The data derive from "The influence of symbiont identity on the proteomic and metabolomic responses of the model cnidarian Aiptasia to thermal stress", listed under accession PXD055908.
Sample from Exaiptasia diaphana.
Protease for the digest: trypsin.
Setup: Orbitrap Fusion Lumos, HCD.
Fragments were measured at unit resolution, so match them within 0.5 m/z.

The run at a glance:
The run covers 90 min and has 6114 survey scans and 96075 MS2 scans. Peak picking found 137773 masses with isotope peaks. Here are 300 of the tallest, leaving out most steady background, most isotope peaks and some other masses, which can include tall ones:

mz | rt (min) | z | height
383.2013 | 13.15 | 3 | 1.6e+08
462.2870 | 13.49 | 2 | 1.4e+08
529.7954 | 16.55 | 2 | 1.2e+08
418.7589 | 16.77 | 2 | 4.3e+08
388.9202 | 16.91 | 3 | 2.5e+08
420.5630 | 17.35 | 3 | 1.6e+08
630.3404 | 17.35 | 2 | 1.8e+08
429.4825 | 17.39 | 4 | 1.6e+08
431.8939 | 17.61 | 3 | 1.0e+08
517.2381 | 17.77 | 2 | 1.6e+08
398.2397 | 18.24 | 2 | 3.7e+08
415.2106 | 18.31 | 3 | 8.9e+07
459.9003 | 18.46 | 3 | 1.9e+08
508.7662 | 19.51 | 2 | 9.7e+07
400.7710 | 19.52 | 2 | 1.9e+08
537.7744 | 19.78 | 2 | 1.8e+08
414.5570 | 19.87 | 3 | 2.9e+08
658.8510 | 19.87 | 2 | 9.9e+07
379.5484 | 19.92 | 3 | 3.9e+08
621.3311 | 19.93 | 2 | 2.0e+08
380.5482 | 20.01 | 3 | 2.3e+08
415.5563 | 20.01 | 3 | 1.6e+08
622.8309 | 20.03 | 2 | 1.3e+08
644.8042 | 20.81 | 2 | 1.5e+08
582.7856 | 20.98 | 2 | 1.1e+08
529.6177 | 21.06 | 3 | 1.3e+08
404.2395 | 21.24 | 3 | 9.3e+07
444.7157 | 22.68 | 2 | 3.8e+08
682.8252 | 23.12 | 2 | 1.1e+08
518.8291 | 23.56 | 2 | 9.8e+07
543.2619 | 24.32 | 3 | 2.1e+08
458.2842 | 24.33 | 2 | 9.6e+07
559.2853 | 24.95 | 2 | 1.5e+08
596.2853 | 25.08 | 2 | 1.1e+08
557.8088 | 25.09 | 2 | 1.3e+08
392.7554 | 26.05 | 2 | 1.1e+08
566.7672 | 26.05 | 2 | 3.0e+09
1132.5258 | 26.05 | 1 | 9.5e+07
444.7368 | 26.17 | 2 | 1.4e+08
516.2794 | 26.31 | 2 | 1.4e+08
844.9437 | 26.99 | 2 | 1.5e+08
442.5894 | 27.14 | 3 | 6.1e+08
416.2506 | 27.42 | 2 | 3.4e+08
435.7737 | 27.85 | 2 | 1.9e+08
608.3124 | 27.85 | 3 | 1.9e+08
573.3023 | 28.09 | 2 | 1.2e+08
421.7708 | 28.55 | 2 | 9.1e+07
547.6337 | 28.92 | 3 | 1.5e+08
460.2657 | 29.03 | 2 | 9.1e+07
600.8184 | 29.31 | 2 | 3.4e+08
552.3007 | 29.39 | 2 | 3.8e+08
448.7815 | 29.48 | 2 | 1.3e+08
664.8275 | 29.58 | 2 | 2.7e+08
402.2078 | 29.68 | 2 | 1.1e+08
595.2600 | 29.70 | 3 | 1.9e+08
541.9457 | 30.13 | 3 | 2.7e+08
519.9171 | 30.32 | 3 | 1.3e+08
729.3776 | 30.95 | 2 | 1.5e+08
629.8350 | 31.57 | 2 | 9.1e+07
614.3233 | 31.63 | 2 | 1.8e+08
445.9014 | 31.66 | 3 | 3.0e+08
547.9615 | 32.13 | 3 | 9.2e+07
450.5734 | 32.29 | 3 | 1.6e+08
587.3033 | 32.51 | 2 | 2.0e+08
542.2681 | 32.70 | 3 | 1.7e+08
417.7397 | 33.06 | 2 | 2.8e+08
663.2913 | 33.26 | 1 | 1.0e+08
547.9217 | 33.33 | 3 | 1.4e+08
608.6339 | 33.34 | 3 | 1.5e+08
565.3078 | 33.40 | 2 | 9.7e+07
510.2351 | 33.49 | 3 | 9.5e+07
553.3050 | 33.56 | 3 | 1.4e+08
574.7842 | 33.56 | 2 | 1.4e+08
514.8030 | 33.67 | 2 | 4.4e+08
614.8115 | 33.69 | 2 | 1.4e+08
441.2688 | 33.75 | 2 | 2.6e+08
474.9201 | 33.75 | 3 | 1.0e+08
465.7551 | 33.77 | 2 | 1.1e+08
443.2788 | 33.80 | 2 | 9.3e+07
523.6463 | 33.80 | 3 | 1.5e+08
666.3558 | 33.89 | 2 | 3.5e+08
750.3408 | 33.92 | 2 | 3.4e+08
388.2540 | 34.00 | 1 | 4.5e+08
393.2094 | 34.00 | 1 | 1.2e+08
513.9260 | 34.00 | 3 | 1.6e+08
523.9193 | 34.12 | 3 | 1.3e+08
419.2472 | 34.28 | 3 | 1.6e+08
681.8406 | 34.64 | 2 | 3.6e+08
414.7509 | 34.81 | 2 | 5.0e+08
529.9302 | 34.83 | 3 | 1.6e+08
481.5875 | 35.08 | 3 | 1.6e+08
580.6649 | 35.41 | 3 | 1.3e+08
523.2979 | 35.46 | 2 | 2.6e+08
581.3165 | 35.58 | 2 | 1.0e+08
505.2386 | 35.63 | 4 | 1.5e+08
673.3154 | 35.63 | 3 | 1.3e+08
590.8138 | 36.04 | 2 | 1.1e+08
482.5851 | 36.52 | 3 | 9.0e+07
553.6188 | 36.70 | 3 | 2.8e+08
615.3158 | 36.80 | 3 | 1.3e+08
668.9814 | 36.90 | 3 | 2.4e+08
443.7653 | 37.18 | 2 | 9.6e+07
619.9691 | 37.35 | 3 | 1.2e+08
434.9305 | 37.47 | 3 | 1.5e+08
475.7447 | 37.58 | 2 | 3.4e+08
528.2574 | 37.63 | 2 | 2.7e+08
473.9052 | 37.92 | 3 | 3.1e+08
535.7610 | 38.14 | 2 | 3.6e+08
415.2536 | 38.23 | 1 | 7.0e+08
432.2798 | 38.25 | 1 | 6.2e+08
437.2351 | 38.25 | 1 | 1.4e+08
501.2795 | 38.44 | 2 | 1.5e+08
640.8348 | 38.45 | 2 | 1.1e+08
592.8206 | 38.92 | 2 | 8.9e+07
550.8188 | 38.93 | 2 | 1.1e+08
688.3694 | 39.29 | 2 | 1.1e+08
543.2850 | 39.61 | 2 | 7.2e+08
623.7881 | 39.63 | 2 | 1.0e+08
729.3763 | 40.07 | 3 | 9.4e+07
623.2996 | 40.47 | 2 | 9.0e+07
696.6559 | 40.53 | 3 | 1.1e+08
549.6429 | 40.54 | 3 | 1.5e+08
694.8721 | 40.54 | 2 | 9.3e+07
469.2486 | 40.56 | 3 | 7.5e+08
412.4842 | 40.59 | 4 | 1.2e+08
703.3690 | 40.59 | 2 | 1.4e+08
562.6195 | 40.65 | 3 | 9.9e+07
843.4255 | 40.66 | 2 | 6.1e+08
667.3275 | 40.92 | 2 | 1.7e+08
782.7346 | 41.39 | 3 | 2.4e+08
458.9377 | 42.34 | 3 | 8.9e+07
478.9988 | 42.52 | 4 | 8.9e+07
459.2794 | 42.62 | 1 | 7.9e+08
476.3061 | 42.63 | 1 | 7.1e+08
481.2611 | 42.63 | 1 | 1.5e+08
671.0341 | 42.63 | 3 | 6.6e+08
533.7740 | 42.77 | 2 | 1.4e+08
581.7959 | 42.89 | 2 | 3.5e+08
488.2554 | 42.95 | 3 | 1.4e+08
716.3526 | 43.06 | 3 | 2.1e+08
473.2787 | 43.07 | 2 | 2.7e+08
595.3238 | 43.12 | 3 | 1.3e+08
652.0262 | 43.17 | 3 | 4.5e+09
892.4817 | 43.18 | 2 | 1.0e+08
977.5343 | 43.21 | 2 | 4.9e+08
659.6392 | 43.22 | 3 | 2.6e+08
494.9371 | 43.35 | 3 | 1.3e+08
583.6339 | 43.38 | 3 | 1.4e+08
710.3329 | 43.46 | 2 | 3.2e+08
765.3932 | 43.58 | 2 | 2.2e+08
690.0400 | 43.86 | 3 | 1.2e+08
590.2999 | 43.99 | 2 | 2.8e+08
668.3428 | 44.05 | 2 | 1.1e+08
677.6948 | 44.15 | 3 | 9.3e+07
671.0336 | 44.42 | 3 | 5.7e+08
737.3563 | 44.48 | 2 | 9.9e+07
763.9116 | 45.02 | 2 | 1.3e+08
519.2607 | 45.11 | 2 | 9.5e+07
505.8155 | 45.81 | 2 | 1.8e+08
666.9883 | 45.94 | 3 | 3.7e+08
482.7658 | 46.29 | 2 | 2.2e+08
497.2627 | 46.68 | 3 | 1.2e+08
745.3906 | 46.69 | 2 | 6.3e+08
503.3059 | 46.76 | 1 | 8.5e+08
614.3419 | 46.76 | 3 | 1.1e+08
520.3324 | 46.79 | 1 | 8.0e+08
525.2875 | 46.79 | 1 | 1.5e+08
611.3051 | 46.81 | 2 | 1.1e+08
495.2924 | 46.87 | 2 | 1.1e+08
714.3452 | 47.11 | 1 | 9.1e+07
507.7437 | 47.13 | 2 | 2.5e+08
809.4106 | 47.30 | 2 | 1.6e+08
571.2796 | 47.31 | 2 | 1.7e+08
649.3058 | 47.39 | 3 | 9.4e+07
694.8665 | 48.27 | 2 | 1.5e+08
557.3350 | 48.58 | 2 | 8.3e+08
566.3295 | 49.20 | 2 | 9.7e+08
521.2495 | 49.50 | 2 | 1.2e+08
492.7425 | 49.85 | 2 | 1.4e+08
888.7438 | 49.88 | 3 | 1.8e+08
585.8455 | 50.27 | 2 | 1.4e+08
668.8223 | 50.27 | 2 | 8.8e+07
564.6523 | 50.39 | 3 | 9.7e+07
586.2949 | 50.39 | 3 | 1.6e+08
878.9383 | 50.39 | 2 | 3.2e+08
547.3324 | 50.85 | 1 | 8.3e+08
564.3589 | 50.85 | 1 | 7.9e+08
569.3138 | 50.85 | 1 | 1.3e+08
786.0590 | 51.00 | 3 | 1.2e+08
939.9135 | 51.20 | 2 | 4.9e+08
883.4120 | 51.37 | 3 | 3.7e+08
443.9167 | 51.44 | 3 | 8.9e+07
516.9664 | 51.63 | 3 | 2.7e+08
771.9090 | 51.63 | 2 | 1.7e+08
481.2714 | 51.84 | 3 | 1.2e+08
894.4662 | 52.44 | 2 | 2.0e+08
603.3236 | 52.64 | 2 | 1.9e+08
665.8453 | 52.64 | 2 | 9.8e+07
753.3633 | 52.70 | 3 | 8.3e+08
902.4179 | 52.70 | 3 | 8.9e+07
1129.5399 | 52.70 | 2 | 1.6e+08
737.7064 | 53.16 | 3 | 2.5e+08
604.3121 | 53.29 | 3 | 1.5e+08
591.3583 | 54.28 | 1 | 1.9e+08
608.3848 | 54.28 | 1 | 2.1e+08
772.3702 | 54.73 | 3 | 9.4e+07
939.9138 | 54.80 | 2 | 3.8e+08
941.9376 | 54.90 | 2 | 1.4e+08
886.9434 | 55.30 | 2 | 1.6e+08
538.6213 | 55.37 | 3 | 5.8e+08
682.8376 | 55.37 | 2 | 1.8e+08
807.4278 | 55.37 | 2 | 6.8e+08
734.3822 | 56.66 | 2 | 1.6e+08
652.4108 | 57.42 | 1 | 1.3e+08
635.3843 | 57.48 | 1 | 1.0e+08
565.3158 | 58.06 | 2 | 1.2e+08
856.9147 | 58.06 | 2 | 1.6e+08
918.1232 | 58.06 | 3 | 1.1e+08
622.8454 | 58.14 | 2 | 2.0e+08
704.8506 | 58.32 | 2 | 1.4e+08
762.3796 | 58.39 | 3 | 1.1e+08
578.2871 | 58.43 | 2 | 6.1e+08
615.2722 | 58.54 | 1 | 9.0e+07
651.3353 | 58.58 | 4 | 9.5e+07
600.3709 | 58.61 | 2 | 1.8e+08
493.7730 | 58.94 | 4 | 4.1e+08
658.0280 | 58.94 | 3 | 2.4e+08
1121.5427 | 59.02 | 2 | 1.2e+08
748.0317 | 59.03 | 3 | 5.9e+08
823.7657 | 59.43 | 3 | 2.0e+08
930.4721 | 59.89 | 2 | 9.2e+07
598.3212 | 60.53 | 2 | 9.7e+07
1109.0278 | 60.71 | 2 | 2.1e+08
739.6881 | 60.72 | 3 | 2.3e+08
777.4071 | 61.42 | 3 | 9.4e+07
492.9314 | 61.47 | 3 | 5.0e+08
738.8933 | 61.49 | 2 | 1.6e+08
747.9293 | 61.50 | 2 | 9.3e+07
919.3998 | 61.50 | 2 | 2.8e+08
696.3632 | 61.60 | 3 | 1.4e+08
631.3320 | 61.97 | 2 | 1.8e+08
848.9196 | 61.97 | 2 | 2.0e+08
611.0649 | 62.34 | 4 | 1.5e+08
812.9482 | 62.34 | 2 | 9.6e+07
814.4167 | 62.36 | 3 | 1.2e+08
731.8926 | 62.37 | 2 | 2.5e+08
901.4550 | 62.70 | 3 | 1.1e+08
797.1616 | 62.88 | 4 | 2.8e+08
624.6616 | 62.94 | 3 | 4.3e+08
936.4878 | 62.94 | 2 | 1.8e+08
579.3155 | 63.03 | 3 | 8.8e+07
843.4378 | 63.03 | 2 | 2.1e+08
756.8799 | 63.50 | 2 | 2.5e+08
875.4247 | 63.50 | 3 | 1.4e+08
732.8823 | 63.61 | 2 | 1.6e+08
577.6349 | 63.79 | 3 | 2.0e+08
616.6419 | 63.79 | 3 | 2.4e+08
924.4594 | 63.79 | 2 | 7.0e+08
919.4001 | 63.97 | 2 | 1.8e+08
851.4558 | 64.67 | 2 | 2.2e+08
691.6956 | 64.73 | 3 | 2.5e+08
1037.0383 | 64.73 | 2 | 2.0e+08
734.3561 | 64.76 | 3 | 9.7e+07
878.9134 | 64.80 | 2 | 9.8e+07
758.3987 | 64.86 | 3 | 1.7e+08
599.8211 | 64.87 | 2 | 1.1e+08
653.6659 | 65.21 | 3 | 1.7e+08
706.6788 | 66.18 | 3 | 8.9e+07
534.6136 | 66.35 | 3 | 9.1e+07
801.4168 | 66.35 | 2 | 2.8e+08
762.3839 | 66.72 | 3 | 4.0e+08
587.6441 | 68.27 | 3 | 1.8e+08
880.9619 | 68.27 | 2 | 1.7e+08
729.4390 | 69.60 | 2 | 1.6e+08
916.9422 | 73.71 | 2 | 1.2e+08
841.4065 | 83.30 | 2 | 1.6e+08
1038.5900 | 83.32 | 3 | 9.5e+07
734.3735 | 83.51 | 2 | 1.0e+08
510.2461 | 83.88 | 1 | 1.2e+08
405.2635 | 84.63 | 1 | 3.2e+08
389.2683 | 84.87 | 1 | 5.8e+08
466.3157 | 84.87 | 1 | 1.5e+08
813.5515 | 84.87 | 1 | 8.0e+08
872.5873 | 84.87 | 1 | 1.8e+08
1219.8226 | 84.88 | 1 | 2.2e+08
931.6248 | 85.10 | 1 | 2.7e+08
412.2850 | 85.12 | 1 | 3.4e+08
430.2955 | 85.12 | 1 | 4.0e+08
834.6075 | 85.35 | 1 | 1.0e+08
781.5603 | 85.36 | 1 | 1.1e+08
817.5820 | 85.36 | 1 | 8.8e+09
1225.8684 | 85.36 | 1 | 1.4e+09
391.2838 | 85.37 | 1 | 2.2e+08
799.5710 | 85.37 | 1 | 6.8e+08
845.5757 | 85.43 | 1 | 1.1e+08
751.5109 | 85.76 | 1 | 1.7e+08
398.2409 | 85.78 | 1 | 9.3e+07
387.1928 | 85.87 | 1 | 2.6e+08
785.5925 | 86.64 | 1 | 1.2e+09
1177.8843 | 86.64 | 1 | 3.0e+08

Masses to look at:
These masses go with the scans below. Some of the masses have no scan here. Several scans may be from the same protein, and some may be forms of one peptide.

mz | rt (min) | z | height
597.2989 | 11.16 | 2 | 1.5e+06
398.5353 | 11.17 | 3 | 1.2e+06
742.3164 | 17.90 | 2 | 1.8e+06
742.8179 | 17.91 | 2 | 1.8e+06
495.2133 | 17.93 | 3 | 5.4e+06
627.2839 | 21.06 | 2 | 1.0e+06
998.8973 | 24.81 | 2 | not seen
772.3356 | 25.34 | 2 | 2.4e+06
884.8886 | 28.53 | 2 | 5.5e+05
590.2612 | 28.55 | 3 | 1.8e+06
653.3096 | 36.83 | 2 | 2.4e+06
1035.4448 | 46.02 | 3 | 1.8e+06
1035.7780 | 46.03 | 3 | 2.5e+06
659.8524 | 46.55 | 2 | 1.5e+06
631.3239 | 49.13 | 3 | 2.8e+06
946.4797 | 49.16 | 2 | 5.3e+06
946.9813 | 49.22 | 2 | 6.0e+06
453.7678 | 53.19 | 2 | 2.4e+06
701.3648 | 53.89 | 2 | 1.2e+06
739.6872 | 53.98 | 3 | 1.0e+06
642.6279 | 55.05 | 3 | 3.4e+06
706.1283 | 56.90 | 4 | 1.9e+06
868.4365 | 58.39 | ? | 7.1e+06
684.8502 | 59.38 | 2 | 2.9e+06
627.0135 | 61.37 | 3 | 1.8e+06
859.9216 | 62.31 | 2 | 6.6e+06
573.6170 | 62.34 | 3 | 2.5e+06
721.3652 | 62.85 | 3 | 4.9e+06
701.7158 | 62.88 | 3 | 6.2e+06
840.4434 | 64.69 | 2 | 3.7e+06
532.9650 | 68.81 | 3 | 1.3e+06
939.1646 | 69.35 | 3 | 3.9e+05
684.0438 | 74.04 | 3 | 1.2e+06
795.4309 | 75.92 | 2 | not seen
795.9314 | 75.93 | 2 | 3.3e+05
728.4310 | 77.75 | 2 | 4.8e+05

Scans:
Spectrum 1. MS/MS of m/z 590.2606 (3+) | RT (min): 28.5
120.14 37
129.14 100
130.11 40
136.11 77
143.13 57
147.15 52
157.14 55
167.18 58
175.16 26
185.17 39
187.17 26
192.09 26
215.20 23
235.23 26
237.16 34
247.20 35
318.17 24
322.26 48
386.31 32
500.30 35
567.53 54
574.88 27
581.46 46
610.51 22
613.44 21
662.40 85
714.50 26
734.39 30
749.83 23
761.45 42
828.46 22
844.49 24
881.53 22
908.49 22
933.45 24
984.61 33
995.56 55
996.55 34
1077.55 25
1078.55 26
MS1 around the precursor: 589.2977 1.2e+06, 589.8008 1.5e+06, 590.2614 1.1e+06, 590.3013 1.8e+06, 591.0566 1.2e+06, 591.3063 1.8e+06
First choice: YTAVDAAGNTAHC[Carbamidomethyl]DFR
Certainty: 90%
Peak annotations: 120.14 = F immonium; 136.11 = Y immonium; 157.14 = y1-H2O; 175.16 = y1; 237.16 = a2; 247.20 = b2-H2O; 318.17 = b3-H2O; 322.26 = y2; 574.88 = y10^2+; 610.51 = y11^2+; 734.39 = y5; 1077.55 = y9

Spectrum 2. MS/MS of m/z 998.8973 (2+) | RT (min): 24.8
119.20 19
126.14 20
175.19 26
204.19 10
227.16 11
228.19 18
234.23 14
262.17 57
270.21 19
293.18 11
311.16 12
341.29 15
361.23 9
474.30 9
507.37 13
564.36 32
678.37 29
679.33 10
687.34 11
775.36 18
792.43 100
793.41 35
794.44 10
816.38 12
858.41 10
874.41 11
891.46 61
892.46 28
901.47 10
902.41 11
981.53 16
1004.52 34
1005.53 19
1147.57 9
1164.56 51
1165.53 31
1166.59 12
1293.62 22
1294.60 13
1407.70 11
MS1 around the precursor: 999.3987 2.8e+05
First choice: TC[Carbamidomethyl]VDNNEC[Carbamidomethyl]LVNNGGC[Carbamidomethyl]DR
Certainty: 99%
Peak annotations: 175.19 = y1; 234.23 = a2; 262.17 = b2; 361.23 = b3; 507.37 = y4; 564.36 = y5; 678.37 = y6; 679.33 = y6 isotope; 687.34 = b6-NH3; 775.36 = y7-NH3; 792.43 = y7; 793.41 = y7 isotope; 816.38 = b7-NH3; 874.41 = y8-NH3; 891.46 = y8; 892.46 = y8 isotope; 1004.52 = y9; 1005.53 = y9 isotope; 1147.57 = y10-NH3; 1164.56 = y10; 1165.53 = y10 isotope; 1293.62 = y11; 1294.60 = y11 isotope; 1407.70 = y12

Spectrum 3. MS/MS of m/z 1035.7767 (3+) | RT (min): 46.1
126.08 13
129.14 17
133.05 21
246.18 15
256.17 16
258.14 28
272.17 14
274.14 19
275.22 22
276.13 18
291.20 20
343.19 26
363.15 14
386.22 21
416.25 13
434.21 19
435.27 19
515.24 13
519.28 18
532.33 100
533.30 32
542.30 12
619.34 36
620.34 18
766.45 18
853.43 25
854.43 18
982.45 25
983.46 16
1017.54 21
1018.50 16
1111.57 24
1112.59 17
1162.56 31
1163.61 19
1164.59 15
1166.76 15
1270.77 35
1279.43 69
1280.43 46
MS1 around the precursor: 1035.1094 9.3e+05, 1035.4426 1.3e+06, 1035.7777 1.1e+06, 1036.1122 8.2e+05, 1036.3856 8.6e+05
First choice: ASDC[Carbamidomethyl]LPQC[Carbamidomethyl]RPGTYSDNGLEESFSPC[Carbamidomethyl]QK at M+2
Certainty: 50%
Runners-up: ASDC[Carbamidomethyl]LPQC[Carbamidomethyl]RPGTYSDN[Deamidated]GLEESFSPC[Carbamidomethyl]QK at M+1 (45%)
The extra dalton could be deamidation or an isotope peak.
Peak annotations (first sequence): 129.14 = y1-H2O; 246.18 = a3; 256.17 = b3-H2O; 274.14 = b3; 275.22 = y2; 416.25 = b4-H2O; 434.21 = b4; 435.27 = y3; 515.24 = y4-NH3; 519.28 = a5; 532.33 = y4; 533.30 = y4 isotope; 619.34 = y5; 620.34 = y5 isotope; 766.45 = y6; 853.43 = y7; 982.45 = y8; 983.46 = y8 isotope; 1111.57 = y9; 1112.59 = y9 isotope; 1166.76 = y20^2+; 1279.43 = y22^2+

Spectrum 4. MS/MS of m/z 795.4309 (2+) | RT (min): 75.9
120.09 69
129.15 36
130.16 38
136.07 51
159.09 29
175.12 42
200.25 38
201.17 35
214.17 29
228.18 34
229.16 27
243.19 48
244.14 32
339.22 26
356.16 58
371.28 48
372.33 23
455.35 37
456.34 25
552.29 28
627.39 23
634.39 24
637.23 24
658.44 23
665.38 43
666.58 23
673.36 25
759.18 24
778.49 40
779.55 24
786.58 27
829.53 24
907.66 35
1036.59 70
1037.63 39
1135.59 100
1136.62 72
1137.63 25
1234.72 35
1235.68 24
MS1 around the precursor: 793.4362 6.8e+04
First choice: LNQVVEELLEFTR
Certainty: 99%
Peak annotations: 120.09 = F immonium; 175.12 = y1; 200.25 = a2; 228.18 = b2; 339.22 = b3-NH3; 356.16 = b3; 455.35 = b4; 552.29 = y4; 665.38 = y5; 778.49 = y6; 779.55 = y6 isotope; 786.58 = precursor-H2O^2+; 907.66 = y7; 1036.59 = y8; 1037.63 = y8 isotope; 1135.59 = y9; 1136.62 = y9 isotope; 1234.72 = y10; 1235.68 = y10 isotope

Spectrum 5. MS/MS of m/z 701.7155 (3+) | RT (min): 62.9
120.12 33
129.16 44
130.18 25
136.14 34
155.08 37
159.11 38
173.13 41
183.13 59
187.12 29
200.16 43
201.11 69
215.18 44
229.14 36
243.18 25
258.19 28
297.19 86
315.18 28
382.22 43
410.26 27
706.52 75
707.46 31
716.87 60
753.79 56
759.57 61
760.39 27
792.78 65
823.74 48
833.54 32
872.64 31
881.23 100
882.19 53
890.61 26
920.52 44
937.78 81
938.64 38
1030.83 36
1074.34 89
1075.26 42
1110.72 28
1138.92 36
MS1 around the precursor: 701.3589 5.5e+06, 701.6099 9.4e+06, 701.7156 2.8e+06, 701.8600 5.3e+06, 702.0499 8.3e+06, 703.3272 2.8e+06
First choice: ELVDISKEVGLSGPYLVER
Certainty: 90%
Peak annotations: 136.14 = Y immonium; 215.18 = a2; 243.18 = b2; 823.74 = y15^2+; 833.54 = y7; 881.23 = y16^2+; 920.52 = y8

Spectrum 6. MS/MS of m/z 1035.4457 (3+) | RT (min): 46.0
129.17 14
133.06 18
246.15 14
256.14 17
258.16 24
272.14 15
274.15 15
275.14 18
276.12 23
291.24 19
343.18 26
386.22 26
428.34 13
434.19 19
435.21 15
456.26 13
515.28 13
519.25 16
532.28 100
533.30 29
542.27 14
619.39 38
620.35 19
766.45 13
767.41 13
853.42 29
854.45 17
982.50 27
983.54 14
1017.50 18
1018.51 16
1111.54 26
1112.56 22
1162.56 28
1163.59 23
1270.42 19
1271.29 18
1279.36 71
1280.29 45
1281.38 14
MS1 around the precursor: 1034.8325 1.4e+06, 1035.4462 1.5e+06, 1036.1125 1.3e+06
First choice: ASDC[Carbamidomethyl]LPQC[Carbamidomethyl]RPGTYSDNGLEESFSPC[Carbamidomethyl]QK at M+1
Certainty: 98%
Peak annotations: 129.17 = y1-H2O; 246.15 = a3; 256.14 = b3-H2O; 258.16 = y2-NH3; 274.15 = b3; 275.14 = y2; 434.19 = b4; 435.21 = y3; 515.28 = y4-NH3; 519.25 = a5; 532.28 = y4; 533.30 = y4 isotope; 619.39 = y5; 620.35 = y5 isotope; 766.45 = y6; 853.42 = y7; 854.45 = y7 isotope; 982.50 = y8; 983.54 = y8 isotope; 1111.54 = y9; 1112.56 = y9 isotope; 1279.36 = y22^2+

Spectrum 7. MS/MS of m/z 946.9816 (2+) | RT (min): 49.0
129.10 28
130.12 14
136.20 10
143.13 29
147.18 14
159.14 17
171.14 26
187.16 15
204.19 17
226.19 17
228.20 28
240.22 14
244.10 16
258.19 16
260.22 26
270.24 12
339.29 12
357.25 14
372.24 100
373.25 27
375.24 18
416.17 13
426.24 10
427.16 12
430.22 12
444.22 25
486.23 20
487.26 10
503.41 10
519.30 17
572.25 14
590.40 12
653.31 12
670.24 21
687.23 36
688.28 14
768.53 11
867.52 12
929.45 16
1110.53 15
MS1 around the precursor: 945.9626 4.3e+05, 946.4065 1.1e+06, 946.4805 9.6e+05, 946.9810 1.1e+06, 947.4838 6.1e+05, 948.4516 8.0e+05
First choice: VAVSPTNLNENYAFPAGK at M+1
Certainty: 99%
Peak annotations: 129.10 = y1-H2O; 136.20 = Y immonium; 143.13 = a2; 147.18 = y1; 171.14 = b2; 187.16 = y2-NH3; 204.19 = y2; 258.19 = y3-NH3; 270.24 = b3; 339.29 = b4-H2O; 357.25 = b4; 372.24 = y4; 373.25 = y4 isotope; 426.24 = a5; 519.30 = y5; 572.25 = y6-H2O; 590.40 = y6; 768.53 = y14^2+; 867.52 = y8; 1110.53 = y10

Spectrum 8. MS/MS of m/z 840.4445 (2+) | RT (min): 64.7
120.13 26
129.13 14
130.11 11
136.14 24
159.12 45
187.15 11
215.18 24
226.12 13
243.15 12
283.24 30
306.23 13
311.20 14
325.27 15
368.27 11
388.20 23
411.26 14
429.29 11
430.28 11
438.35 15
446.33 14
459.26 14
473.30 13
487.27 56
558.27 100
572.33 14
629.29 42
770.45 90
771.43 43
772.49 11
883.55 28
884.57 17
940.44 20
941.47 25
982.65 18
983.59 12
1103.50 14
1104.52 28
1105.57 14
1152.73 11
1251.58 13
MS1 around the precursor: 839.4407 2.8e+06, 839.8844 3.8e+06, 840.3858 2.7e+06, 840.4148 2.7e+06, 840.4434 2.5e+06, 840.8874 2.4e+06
First choice: FYGC[Carbamidomethyl]GLVIPQVLEGK
Certainty: 99%
Peak annotations: 129.13 = y1-H2O; 136.14 = Y immonium; 187.15 = y2-NH3; 283.24 = a2; 311.20 = b2; 368.27 = b3; 429.29 = y4-NH3; 446.33 = y4; 770.45 = y7; 771.43 = y7 isotope; 883.55 = y8; 884.57 = y8 isotope; 982.65 = y9; 983.59 = y9 isotope; 1152.73 = y11

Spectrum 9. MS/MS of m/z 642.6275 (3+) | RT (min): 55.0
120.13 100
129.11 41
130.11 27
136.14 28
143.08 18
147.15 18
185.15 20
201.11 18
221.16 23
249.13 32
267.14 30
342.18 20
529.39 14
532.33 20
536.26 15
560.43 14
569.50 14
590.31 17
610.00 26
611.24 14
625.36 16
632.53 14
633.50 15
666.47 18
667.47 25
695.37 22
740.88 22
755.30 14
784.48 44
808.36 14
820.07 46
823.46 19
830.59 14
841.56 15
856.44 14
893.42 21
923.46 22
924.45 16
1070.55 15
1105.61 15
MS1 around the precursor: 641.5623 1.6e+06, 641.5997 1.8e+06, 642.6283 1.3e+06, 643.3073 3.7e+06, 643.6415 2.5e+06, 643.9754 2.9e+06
First choice: EHPDEFTFDIYHTFK
Certainty: 99%
Peak annotations: 120.13 = F immonium; 129.11 = y1-H2O; 136.14 = Y immonium; 147.15 = y1; 249.13 = b2-H2O; 267.14 = b2; 532.33 = y4; 536.26 = y8^2+; 590.31 = b5-H2O; 695.37 = y5; 755.30 = b6; 808.36 = y6; 830.59 = y13^2+; 856.44 = b7; 923.46 = y7; 924.45 = y7 isotope; 1070.55 = y8

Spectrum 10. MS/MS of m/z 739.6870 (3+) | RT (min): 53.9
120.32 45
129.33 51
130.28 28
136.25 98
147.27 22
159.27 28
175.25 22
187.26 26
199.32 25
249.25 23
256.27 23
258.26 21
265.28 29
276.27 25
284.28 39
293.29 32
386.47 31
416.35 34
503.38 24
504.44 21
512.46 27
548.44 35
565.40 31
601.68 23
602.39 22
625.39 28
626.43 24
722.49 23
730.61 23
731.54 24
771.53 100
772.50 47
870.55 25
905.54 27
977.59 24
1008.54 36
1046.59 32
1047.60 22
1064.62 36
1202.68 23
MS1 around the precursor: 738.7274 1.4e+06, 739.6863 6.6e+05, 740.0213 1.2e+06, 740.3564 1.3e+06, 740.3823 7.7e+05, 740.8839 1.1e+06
First choice: YEFQIGTSEEYVPYNHIK
Certainty: 90%
Peak annotations: 120.32 = F immonium; 129.33 = y1-H2O; 136.25 = Y immonium; 147.27 = y1; 199.32 = y3^2+; 256.27 = y4^2+; 265.28 = a2; 293.29 = b2; 386.47 = y6^2+; 731.54 = y12-H2O^2+; 771.53 = y6; 870.55 = y7

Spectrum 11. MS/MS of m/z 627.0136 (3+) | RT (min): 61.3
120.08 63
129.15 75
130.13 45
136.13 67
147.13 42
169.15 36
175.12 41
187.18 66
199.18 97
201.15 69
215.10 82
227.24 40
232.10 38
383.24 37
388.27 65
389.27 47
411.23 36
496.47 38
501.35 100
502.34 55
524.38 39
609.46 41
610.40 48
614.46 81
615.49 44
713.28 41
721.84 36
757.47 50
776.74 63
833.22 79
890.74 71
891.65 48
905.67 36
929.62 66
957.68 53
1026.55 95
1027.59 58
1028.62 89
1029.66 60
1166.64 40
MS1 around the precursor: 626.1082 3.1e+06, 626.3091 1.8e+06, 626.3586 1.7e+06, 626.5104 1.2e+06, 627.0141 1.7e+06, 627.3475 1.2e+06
First choice: VDLGSEHIVTDVLLVNR
Certainty: 99%
Peak annotations: 175.12 = y1; 187.18 = a2; 215.10 = b2; 388.27 = y3; 501.35 = y4; 614.46 = y5; 776.74 = y14^2+; 833.22 = y15^2+; 890.74 = y16^2+; 929.62 = y8; 1028.62 = y9; 1029.66 = y9 isotope; 1166.64 = b11

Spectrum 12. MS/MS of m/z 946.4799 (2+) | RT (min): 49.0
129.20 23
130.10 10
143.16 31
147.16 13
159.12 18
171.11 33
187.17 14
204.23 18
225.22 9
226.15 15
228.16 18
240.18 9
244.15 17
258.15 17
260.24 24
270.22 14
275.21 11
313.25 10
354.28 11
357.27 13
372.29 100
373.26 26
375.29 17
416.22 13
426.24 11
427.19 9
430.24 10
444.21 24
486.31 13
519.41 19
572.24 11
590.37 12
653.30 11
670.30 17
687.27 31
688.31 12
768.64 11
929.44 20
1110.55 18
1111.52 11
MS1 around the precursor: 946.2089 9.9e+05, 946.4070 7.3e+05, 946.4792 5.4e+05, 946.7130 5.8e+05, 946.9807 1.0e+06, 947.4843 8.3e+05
First choice: VAVSPTNLNENYAFPAGK
Certainty: 99%
Peak annotations: 143.16 = a2; 147.16 = y1; 171.11 = b2; 187.17 = y2-NH3; 204.23 = y2; 258.15 = y3-NH3; 270.22 = b3; 275.21 = y3; 354.28 = y4-H2O; 357.27 = b4; 372.29 = y4; 373.26 = y4 isotope; 426.24 = a5; 519.41 = y5; 590.37 = y6; 768.64 = y14^2+; 1110.55 = y10; 1111.52 = y10 isotope

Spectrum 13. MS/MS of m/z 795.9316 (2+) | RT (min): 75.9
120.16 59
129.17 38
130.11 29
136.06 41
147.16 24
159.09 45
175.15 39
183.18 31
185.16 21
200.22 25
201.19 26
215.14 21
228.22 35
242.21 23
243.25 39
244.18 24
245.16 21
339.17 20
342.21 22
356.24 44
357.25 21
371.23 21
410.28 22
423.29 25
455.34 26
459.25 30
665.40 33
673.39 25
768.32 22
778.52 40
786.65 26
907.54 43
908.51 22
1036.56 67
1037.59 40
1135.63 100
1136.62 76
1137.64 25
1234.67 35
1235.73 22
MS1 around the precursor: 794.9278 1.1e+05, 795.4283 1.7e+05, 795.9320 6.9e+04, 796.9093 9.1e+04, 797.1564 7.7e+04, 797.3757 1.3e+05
First choice: LNQVVEELLEFTR at M+1
Certainty: 99%
Peak annotations: 120.16 = F immonium; 175.15 = y1; 200.22 = a2; 228.22 = b2; 339.17 = b3-NH3; 356.24 = b3; 423.29 = y3; 455.34 = b4; 665.40 = y5; 778.52 = y6; 786.65 = precursor-H2O^2+; 907.54 = y7; 1036.56 = y8; 1037.59 = y8 isotope; 1135.63 = y9; 1136.62 = y9 isotope; 1234.67 = y10; 1235.73 = y10 isotope

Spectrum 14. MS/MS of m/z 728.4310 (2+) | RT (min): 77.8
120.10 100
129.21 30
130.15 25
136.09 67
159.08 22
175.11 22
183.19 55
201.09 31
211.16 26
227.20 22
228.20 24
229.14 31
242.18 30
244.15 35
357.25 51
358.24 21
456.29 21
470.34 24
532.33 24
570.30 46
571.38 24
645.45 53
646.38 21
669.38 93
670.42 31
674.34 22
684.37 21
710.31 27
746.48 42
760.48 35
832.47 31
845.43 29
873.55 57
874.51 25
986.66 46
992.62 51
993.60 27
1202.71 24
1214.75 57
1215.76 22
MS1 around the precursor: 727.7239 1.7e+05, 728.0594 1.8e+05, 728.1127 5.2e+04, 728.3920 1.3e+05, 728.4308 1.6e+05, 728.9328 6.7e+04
First choice: IQDLILDLPFIR
Certainty: 99%
Peak annotations: 120.10 = F immonium; 175.11 = y1; 242.18 = b2; 357.25 = b3; 470.34 = b4; 532.33 = y4; 645.45 = y5; 646.38 = y5 isotope; 760.48 = y6; 873.55 = y7; 874.51 = y7 isotope; 986.66 = y8; 1214.75 = y10; 1215.76 = y10 isotope

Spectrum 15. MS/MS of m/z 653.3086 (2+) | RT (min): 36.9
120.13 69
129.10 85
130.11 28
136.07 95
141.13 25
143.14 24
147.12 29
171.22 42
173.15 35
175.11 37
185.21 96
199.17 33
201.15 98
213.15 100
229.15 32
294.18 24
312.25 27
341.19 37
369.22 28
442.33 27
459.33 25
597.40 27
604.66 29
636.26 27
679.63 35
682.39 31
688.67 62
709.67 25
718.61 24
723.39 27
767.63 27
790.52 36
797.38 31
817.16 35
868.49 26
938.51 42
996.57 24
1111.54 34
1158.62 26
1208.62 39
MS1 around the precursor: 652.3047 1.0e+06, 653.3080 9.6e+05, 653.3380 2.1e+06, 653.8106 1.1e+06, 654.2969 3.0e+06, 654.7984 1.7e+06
First choice: FGYSQSNVEFK
Certainty: 95%
Peak annotations: 129.10 = y1-H2O; 136.07 = Y immonium; 147.12 = y1; 294.18 = y2; 636.26 = y5; 723.39 = y6; 938.51 = y8; 1158.62 = y10

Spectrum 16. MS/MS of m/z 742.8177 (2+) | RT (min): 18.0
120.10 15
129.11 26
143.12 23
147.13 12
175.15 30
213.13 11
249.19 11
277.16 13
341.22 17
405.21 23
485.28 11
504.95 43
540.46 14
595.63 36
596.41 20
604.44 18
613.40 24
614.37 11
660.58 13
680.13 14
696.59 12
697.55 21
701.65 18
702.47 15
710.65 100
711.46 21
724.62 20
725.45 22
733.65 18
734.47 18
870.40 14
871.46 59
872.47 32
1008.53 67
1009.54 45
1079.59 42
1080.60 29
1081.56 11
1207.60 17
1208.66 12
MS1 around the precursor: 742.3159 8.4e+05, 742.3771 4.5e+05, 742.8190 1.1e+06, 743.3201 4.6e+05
First choice: M[Oxidation]EQAHEEQYFR at M+1
Certainty: 99%
Peak annotations: 175.15 = y1; 249.19 = a2; 277.16 = b2; 405.21 = b3; 485.28 = y3; 504.95 = y7^2+; 540.46 = y8^2+; 604.44 = y9^2+; 613.40 = y4; 614.37 = y4 isotope; 725.45 = y5-NH3 or b6-NH3; 733.65 = precursor-H2O^2+; 871.46 = y6; 872.47 = y6 isotope; 1008.53 = y7; 1009.54 = y7 isotope; 1079.59 = y8; 1080.60 = y8 isotope; 1207.60 = y9; 1208.66 = y9 isotope

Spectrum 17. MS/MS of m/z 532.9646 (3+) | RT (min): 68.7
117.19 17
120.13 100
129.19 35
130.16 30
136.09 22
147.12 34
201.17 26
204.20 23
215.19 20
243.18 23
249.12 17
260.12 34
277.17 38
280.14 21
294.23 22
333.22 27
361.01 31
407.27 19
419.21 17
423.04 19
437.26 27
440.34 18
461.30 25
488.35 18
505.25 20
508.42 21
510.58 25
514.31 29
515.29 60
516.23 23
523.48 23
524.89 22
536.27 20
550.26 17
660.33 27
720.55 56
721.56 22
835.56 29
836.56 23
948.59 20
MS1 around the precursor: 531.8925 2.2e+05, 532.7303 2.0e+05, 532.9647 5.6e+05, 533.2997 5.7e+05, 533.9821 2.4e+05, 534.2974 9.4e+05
First choice: VC[Carbamidomethyl]FEIIDPLHILK
Certainty: 99%
Peak annotations: 120.13 = F immonium; 129.19 = y1-H2O; 147.12 = y1; 243.18 = y2-NH3; 260.12 = b2; 361.01 = y6^2+; 407.27 = b3; 536.27 = b4; 660.33 = b11-H2O^2+ or y11-H2O^2+; 720.55 = y6; 721.56 = y6 isotope; 835.56 = y7; 948.59 = y8

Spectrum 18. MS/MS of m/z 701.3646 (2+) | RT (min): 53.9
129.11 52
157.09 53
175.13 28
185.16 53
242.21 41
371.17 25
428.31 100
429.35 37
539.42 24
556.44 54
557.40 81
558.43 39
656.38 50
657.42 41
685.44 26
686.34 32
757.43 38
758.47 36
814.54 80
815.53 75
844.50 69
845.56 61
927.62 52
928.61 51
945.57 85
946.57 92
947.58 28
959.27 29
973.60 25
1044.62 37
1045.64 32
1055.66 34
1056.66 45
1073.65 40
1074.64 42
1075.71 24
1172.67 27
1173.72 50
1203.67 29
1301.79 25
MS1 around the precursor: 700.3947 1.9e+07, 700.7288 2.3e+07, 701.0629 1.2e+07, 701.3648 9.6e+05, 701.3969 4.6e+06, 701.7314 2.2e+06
First choice: LDEVTEVAADLAR
Certainty: 65%
Runners-up: another sequence or form (35%)
Peak annotations: 157.09 = y1-H2O; 175.13 = y1; 844.50 = y8; 945.57 = y9; 1044.62 = y10; 1173.72 = y11

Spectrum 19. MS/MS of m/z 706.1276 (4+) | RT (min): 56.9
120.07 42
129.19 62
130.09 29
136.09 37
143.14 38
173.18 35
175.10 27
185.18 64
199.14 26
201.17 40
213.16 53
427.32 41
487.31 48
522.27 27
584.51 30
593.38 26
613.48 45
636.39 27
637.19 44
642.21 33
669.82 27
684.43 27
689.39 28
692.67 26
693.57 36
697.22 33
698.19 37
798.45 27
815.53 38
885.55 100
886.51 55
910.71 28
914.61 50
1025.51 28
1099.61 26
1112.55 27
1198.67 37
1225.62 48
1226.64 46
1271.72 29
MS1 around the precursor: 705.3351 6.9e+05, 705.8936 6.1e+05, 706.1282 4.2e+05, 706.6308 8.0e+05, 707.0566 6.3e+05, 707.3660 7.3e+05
First choice: LSEVGVHDSSVDIVISNGVVNLTPDKK
Certainty: 90%
Peak annotations: 129.19 = y1-H2O; 173.18 = a2; 201.17 = b2; 487.31 = y4; 613.48 = b12^2+; 636.39 = y12^2+; 669.82 = b13^2+; 684.43 = y6-NH3 or y13-NH3^2+; 692.67 = y13^2+; 798.45 = y7-NH3 or y23^3+; 815.53 = y7; 914.61 = y8; 1225.62 = b12; 1226.64 = b12 isotope; 1271.72 = y12

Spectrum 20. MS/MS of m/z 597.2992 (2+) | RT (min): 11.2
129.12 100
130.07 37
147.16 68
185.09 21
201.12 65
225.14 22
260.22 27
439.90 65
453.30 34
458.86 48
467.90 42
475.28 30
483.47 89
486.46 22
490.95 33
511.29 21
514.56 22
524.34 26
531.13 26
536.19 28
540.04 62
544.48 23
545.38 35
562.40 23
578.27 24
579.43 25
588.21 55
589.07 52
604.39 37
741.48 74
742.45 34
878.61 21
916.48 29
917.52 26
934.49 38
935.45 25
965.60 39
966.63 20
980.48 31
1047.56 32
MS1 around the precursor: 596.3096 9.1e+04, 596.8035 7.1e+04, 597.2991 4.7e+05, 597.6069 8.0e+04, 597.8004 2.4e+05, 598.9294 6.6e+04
First choice: DISHHESQIK
Certainty: 99%
Peak annotations: 129.12 = y1-H2O; 147.16 = y1; 201.12 = a2; 260.22 = y2; 439.90 = y7^2+; 453.30 = b4; 467.90 = b8^2+; 475.28 = y4; 483.47 = y8^2+; 524.34 = b9^2+; 540.04 = y9^2+; 588.21 = precursor-H2O^2+; 604.39 = y5; 741.48 = y6; 742.45 = y6 isotope; 878.61 = y7; 916.48 = b8-H2O; 934.49 = b8; 935.45 = b8 isotope; 965.60 = y8; 966.63 = y8 isotope; 1047.56 = b9

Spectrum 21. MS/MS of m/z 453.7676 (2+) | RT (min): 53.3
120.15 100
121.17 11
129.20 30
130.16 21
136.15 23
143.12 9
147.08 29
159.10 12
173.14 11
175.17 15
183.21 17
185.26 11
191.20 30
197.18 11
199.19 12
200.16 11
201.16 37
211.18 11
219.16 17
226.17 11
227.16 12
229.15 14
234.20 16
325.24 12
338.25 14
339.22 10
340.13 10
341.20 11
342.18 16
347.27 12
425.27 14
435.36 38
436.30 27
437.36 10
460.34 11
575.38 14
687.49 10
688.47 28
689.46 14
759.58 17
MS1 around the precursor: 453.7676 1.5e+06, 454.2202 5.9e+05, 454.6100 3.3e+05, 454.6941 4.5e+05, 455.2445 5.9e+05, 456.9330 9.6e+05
First choice: FAIDLLSK
Certainty: 99%
Peak annotations: 129.20 = y1-H2O; 147.08 = y1; 191.20 = a2; 201.16 = b2-H2O; 219.16 = b2; 234.20 = y2; 347.27 = y3; 460.34 = y4; 575.38 = y5; 688.47 = y6; 689.46 = y6 isotope; 759.58 = y7

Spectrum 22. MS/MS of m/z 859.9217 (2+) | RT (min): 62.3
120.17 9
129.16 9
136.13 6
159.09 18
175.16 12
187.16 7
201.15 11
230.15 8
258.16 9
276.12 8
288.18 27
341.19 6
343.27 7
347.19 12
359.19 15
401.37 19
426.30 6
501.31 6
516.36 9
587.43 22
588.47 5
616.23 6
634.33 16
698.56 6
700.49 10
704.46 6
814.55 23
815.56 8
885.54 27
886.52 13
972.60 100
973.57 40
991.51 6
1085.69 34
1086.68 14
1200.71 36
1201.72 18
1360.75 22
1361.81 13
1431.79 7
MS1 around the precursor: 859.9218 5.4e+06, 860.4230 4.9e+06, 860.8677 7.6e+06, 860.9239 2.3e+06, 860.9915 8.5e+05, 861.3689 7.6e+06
First choice: TGEAC[Carbamidomethyl]DISANIADIIR
Certainty: 99%
Peak annotations: 159.09 = b2; 175.16 = y1; 288.18 = b3 or y2; 341.19 = b4-H2O; 359.19 = b4; 401.37 = y3; 501.31 = b5-H2O; 516.36 = y4; 587.43 = y5; 588.47 = y5 isotope; 616.23 = b6-H2O; 634.33 = b6; 700.49 = y6; 814.55 = y7; 815.56 = y7 isotope; 885.54 = y8; 886.52 = y8 isotope; 972.60 = y9; 973.57 = y9 isotope; 991.51 = a10; 1085.69 = y10; 1086.68 = y10 isotope; 1200.71 = y11; 1201.72 = y11 isotope; 1360.75 = y12; 1361.81 = y12 isotope

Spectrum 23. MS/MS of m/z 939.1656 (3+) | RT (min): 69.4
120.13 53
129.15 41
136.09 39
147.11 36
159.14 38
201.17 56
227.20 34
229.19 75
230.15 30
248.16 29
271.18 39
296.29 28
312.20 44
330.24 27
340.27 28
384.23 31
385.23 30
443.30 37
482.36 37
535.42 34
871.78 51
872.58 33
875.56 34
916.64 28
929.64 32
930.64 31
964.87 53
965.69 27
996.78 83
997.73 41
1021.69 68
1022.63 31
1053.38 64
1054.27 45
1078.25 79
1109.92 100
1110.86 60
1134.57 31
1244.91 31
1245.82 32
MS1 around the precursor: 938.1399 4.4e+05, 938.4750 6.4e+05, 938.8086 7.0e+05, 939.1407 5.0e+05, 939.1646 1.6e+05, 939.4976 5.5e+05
First choice: VEVGNVLILEC[Carbamidomethyl]FVNGRPSPTVTWTK
Certainty: 90%
Peak annotations: 120.13 = F immonium; 129.15 = y1-H2O; 147.11 = y1; 159.14 = W immonium; 201.17 = a2; 229.19 = b2; 248.16 = y2; 535.42 = y4; 875.56 = y15^2+; 996.78 = y17^2+; 1053.38 = y18^2+; 1109.92 = y19^2+; 1244.91 = y22^2+

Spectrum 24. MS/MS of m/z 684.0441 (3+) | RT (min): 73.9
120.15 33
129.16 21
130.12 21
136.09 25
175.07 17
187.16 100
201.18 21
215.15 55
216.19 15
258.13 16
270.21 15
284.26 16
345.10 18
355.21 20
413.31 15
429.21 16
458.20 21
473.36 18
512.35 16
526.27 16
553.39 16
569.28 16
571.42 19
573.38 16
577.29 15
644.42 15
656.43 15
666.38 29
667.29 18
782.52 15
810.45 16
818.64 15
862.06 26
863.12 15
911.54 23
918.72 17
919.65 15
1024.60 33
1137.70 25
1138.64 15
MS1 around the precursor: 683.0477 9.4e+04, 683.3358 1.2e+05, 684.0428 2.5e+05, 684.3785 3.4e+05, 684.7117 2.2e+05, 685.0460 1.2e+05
First choice: TLLSQELQILEQQLEHK
Certainty: 99%
Peak annotations: 129.16 = y1-H2O; 130.12 = y1-NH3; 187.16 = a2; 215.15 = b2; 284.26 = y2; 413.31 = y3; 526.27 = y4; 569.28 = y9^2+ or y14-H2O^3+; 644.42 = a6 or y16-H2O^3+; 782.52 = y6; 818.64 = y13^2+; 862.06 = y14^2+; 911.54 = y7; 918.72 = y15^2+; 1024.60 = y8; 1137.70 = y9; 1138.64 = y9 isotope

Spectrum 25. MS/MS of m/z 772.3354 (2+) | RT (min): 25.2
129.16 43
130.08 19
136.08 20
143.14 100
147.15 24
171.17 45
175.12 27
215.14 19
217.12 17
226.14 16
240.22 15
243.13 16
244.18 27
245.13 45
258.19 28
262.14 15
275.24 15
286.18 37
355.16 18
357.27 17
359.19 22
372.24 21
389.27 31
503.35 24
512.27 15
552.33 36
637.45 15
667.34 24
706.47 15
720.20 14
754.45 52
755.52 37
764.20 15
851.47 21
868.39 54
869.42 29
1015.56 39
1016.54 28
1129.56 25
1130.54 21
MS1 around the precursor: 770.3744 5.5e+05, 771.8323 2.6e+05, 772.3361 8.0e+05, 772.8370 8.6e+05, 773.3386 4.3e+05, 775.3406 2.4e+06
First choice: AVDENFNSDYNQK
Certainty: 99%
Peak annotations: 129.16 = y1-H2O; 136.08 = Y immonium; 143.14 = a2; 147.15 = y1; 171.17 = b2; 258.19 = a3 or y2-NH3; 275.24 = y2; 286.18 = b3; 372.24 = y3-NH3; 389.27 = y3; 512.27 = b5-NH3; 552.33 = y4; 667.34 = y5; 754.45 = y6; 851.47 = y7-NH3; 868.39 = y7; 869.42 = y7 isotope; 1015.56 = y8; 1016.54 = y8 isotope; 1129.56 = y9; 1130.54 = y9 isotope

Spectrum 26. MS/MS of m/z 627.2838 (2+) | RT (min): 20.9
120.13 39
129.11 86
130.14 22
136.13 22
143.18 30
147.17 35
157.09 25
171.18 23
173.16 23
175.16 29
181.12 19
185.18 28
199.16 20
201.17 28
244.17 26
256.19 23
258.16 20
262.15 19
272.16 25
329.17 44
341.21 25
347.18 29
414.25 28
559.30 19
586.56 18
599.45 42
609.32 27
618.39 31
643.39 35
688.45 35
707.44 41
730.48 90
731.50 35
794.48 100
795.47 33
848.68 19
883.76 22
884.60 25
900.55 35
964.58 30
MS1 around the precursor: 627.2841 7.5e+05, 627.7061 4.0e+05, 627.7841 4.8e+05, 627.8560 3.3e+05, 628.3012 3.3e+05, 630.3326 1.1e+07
First choice: EC[Carbamidomethyl]GISGGAM[Oxidation]ISR
Certainty: 99%
Peak annotations: 157.09 = y1-H2O; 175.16 = y1; 244.17 = y2-H2O; 262.15 = a2 or y2; 272.16 = b2-H2O; 329.17 = b3-H2O; 347.18 = b3; 618.39 = precursor-H2O^2+; 643.39 = b7-H2O; 707.44 = y7; 794.48 = y8; 795.47 = y8 isotope; 964.58 = y10

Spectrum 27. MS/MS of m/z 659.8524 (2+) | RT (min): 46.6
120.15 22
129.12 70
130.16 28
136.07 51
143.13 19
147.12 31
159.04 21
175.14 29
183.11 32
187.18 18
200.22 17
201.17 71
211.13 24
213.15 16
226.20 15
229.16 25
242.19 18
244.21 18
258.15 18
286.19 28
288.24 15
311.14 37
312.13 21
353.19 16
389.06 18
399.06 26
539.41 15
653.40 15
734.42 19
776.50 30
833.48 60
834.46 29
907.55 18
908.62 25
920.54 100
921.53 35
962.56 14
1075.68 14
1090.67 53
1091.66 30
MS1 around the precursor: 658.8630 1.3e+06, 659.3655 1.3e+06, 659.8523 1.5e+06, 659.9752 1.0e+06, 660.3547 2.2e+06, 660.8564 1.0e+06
First choice: EVGLSGPYLVER
Certainty: 99%
Peak annotations: 136.07 = Y immonium; 175.14 = y1; 201.17 = a2; 211.13 = b2-H2O; 229.16 = b2; 258.15 = a3; 286.19 = b3; 389.06 = y6^2+; 776.50 = y6; 833.48 = y7; 834.46 = y7 isotope; 920.54 = y8; 921.53 = y8 isotope; 1090.67 = y10; 1091.66 = y10 isotope

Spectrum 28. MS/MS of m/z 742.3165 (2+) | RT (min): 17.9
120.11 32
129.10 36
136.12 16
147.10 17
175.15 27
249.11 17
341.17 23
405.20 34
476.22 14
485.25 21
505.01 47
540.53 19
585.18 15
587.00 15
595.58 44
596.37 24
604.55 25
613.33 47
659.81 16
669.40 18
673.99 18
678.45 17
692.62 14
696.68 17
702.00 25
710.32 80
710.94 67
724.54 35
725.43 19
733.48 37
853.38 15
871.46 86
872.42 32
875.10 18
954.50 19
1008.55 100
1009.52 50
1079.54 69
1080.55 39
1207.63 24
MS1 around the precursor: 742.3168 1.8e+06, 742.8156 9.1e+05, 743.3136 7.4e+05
First choice: M[Oxidation]EQAHEEQYFR
Certainty: 99%
Peak annotations: 136.12 = Y immonium; 175.15 = y1; 249.11 = a2; 405.20 = b3; 476.22 = b4; 485.25 = y3; 505.01 = y7^2+; 540.53 = y8^2+; 604.55 = y9^2+; 613.33 = y4 or b5; 659.81 = y10-H2O^2+; 733.48 = precursor-H2O^2+; 853.38 = b7-H2O; 871.46 = y6; 872.42 = y6 isotope; 1008.55 = y7; 1009.52 = y7 isotope; 1079.54 = y8; 1080.55 = y8 isotope; 1207.63 = y9

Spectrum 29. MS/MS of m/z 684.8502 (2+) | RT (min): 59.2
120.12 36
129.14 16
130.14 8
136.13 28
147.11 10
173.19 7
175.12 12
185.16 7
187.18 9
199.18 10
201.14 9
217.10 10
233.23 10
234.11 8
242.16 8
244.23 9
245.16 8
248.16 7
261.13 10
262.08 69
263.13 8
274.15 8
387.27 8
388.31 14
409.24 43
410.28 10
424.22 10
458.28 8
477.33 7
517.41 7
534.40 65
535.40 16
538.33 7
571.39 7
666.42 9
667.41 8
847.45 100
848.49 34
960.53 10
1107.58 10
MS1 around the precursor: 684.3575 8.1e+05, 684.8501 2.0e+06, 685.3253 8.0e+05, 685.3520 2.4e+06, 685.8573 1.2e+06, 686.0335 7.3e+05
First choice: FNFIPTDPYVR
Certainty: 99%
Peak annotations: 136.13 = Y immonium; 175.12 = y1; 244.23 = b2-H2O; 262.08 = b2; 274.15 = y2; 409.24 = b3; 410.28 = b3 isotope; 424.22 = y7^2+; 517.41 = y4-NH3; 534.40 = y4; 535.40 = y4 isotope; 847.45 = y7; 848.49 = y7 isotope; 960.53 = y8; 1107.58 = y9

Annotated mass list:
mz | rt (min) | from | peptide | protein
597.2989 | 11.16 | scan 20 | DISHHESQIK | Mitochondrial ATPase inhibitor (A0A913X3P9)
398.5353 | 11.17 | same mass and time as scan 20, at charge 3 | DISHHESQIK | Mitochondrial ATPase inhibitor (A0A913X3P9)
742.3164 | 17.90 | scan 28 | M[Oxidation]EQAHEEQYFR | Mitochondrial ATPase inhibitor (A0A913X3P9)
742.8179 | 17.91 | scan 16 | M[Oxidation]EQAHEEQYFR at M+1 | Mitochondrial ATPase inhibitor (A0A913X3P9)
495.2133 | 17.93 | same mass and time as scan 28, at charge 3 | M[Oxidation]EQAHEEQYFR | Mitochondrial ATPase inhibitor (A0A913X3P9)
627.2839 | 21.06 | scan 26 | EC[Carbamidomethyl]GISGGAM[Oxidation]ISR | Uncharacterized protein (A0A913YHD2)
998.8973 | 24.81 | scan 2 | TC[Carbamidomethyl]VDNNEC[Carbamidomethyl]LVNNGGC[Carbamidomethyl]DR | Uncharacterized protein (A0A913YHD2)
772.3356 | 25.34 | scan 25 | AVDENFNSDYNQK | Uncharacterized protein (A0A913YHD2)
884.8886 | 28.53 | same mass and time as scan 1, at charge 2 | YTAVDAAGNTAHC[Carbamidomethyl]DFR | Uncharacterized protein (A0A913YHD2)
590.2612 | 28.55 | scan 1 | YTAVDAAGNTAHC[Carbamidomethyl]DFR | Uncharacterized protein (A0A913YHD2)
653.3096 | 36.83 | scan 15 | FGYSQSNVEFK | Arsenite methyltransferase (A0A913X5N3)
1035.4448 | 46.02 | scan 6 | ASDC[Carbamidomethyl]LPQC[Carbamidomethyl]RPGTYSDNGLEESFSPC[Carbamidomethyl]QK at M+1 | Uncharacterized protein (A0A913YHD2)
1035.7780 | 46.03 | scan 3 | ASDC[Carbamidomethyl]LPQC[Carbamidomethyl]RPGTYSDNGLEESFSPC[Carbamidomethyl]QK at M+2 (uncertain) | Uncharacterized protein (A0A913YHD2)
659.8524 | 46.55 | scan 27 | EVGLSGPYLVER | Arsenite methyltransferase (A0A913X5N3)
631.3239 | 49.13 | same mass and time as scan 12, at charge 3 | VAVSPTNLNENYAFPAGK | Uncharacterized protein (A0A913YHD2)
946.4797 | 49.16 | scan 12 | VAVSPTNLNENYAFPAGK | Uncharacterized protein (A0A913YHD2)
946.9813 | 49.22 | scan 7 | VAVSPTNLNENYAFPAGK at M+1 | Uncharacterized protein (A0A913YHD2)
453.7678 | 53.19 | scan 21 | FAIDLLSK | Tyrosine-protein kinase (A0A913YYM1)
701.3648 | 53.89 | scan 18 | LDEVTEVAADLAR (uncertain) | Nesprin-1 spectrin repeats region domain-containing protein (A0A913Y9B5), if the peptide is right
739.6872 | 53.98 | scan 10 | YEFQIGTSEEYVPYNHIK | Uncharacterized protein (A0A913YHD2)
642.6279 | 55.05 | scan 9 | EHPDEFTFDIYHTFK | Arsenite methyltransferase (A0A913X5N3)
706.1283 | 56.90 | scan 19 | LSEVGVHDSSVDIVISNGVVNLTPDKK | Arsenite methyltransferase (A0A913X5N3)
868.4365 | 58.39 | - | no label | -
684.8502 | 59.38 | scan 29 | FNFIPTDPYVR | Uncharacterized protein (A0A913YHD2)
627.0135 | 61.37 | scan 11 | VDLGSEHIVTDVLLVNR | Uncharacterized protein (A0A913YHD2)
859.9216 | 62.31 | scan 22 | TGEAC[Carbamidomethyl]DISANIADIIR | Arsenite methyltransferase (A0A913X5N3)
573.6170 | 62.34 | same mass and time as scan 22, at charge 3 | TGEAC[Carbamidomethyl]DISANIADIIR | Arsenite methyltransferase (A0A913X5N3)
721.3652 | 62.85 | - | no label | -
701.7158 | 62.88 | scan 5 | ELVDISKEVGLSGPYLVER | Arsenite methyltransferase (A0A913X5N3)
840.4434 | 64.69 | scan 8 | FYGC[Carbamidomethyl]GLVIPQVLEGK | Arsenite methyltransferase (A0A913X5N3)
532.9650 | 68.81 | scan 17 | VC[Carbamidomethyl]FEIIDPLHILK | Uncharacterized protein (A0A913YHD2)
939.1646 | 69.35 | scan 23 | VEVGNVLILEC[Carbamidomethyl]FVNGRPSPTVTWTK | Uncharacterized protein (A0A913YHD2)
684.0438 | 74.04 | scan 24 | TLLSQELQILEQQLEHK | Tyrosine-protein kinase (A0A913YYM1)
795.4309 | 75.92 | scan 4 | LNQVVEELLEFTR | Nesprin-1 spectrin repeats region domain-containing protein (A0A913Y9B5)
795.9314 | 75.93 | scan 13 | LNQVVEELLEFTR at M+1 | Nesprin-1 spectrin repeats region domain-containing protein (A0A913Y9B5)
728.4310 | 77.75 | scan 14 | IQDLILDLPFIR | Nesprin-1 spectrin repeats region domain-containing protein (A0A913Y9B5)

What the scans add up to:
- Scans 1, 2, 3, 6, 7, 10, 11, 12, 17, 23, 25, 26 and 29: 11 peptides of Uncharacterized protein (A0A913YHD2). These scans cover residues 150-161, 389-401, 449-466, 1596-1606, 1660-1672, 1687-1703, 1818-1834, 2117-2134, 2220-2235, 2384-2410 and 2462-2486 of its 2555 residues.
- Scans 4, 13 and 14: 2 peptides of Nesprin-1 spectrin repeats region domain-containing protein (A0A913Y9B5). These scans cover residues 6020-6031 and 7276-7288 of its 8652 residues. Scan 18 may belong here too.
- Scans 5, 8, 9, 15, 19, 22 and 27: 7 peptides of Arsenite methyltransferase (A0A913X5N3). These scans cover residues 71-85, 135-145, 152-178, 228-246 and 296-326 of its 386 residues.
- Scans 16, 20 and 28: 2 peptides of Mitochondrial ATPase inhibitor (A0A913X3P9). These scans cover residues 52-62 and 86-95 of its 121 residues.
- Scans 21 and 24: 2 peptides of Tyrosine-protein kinase (A0A913YYM1). These scans cover residues 10-17 and 321-337 of its 771 residues.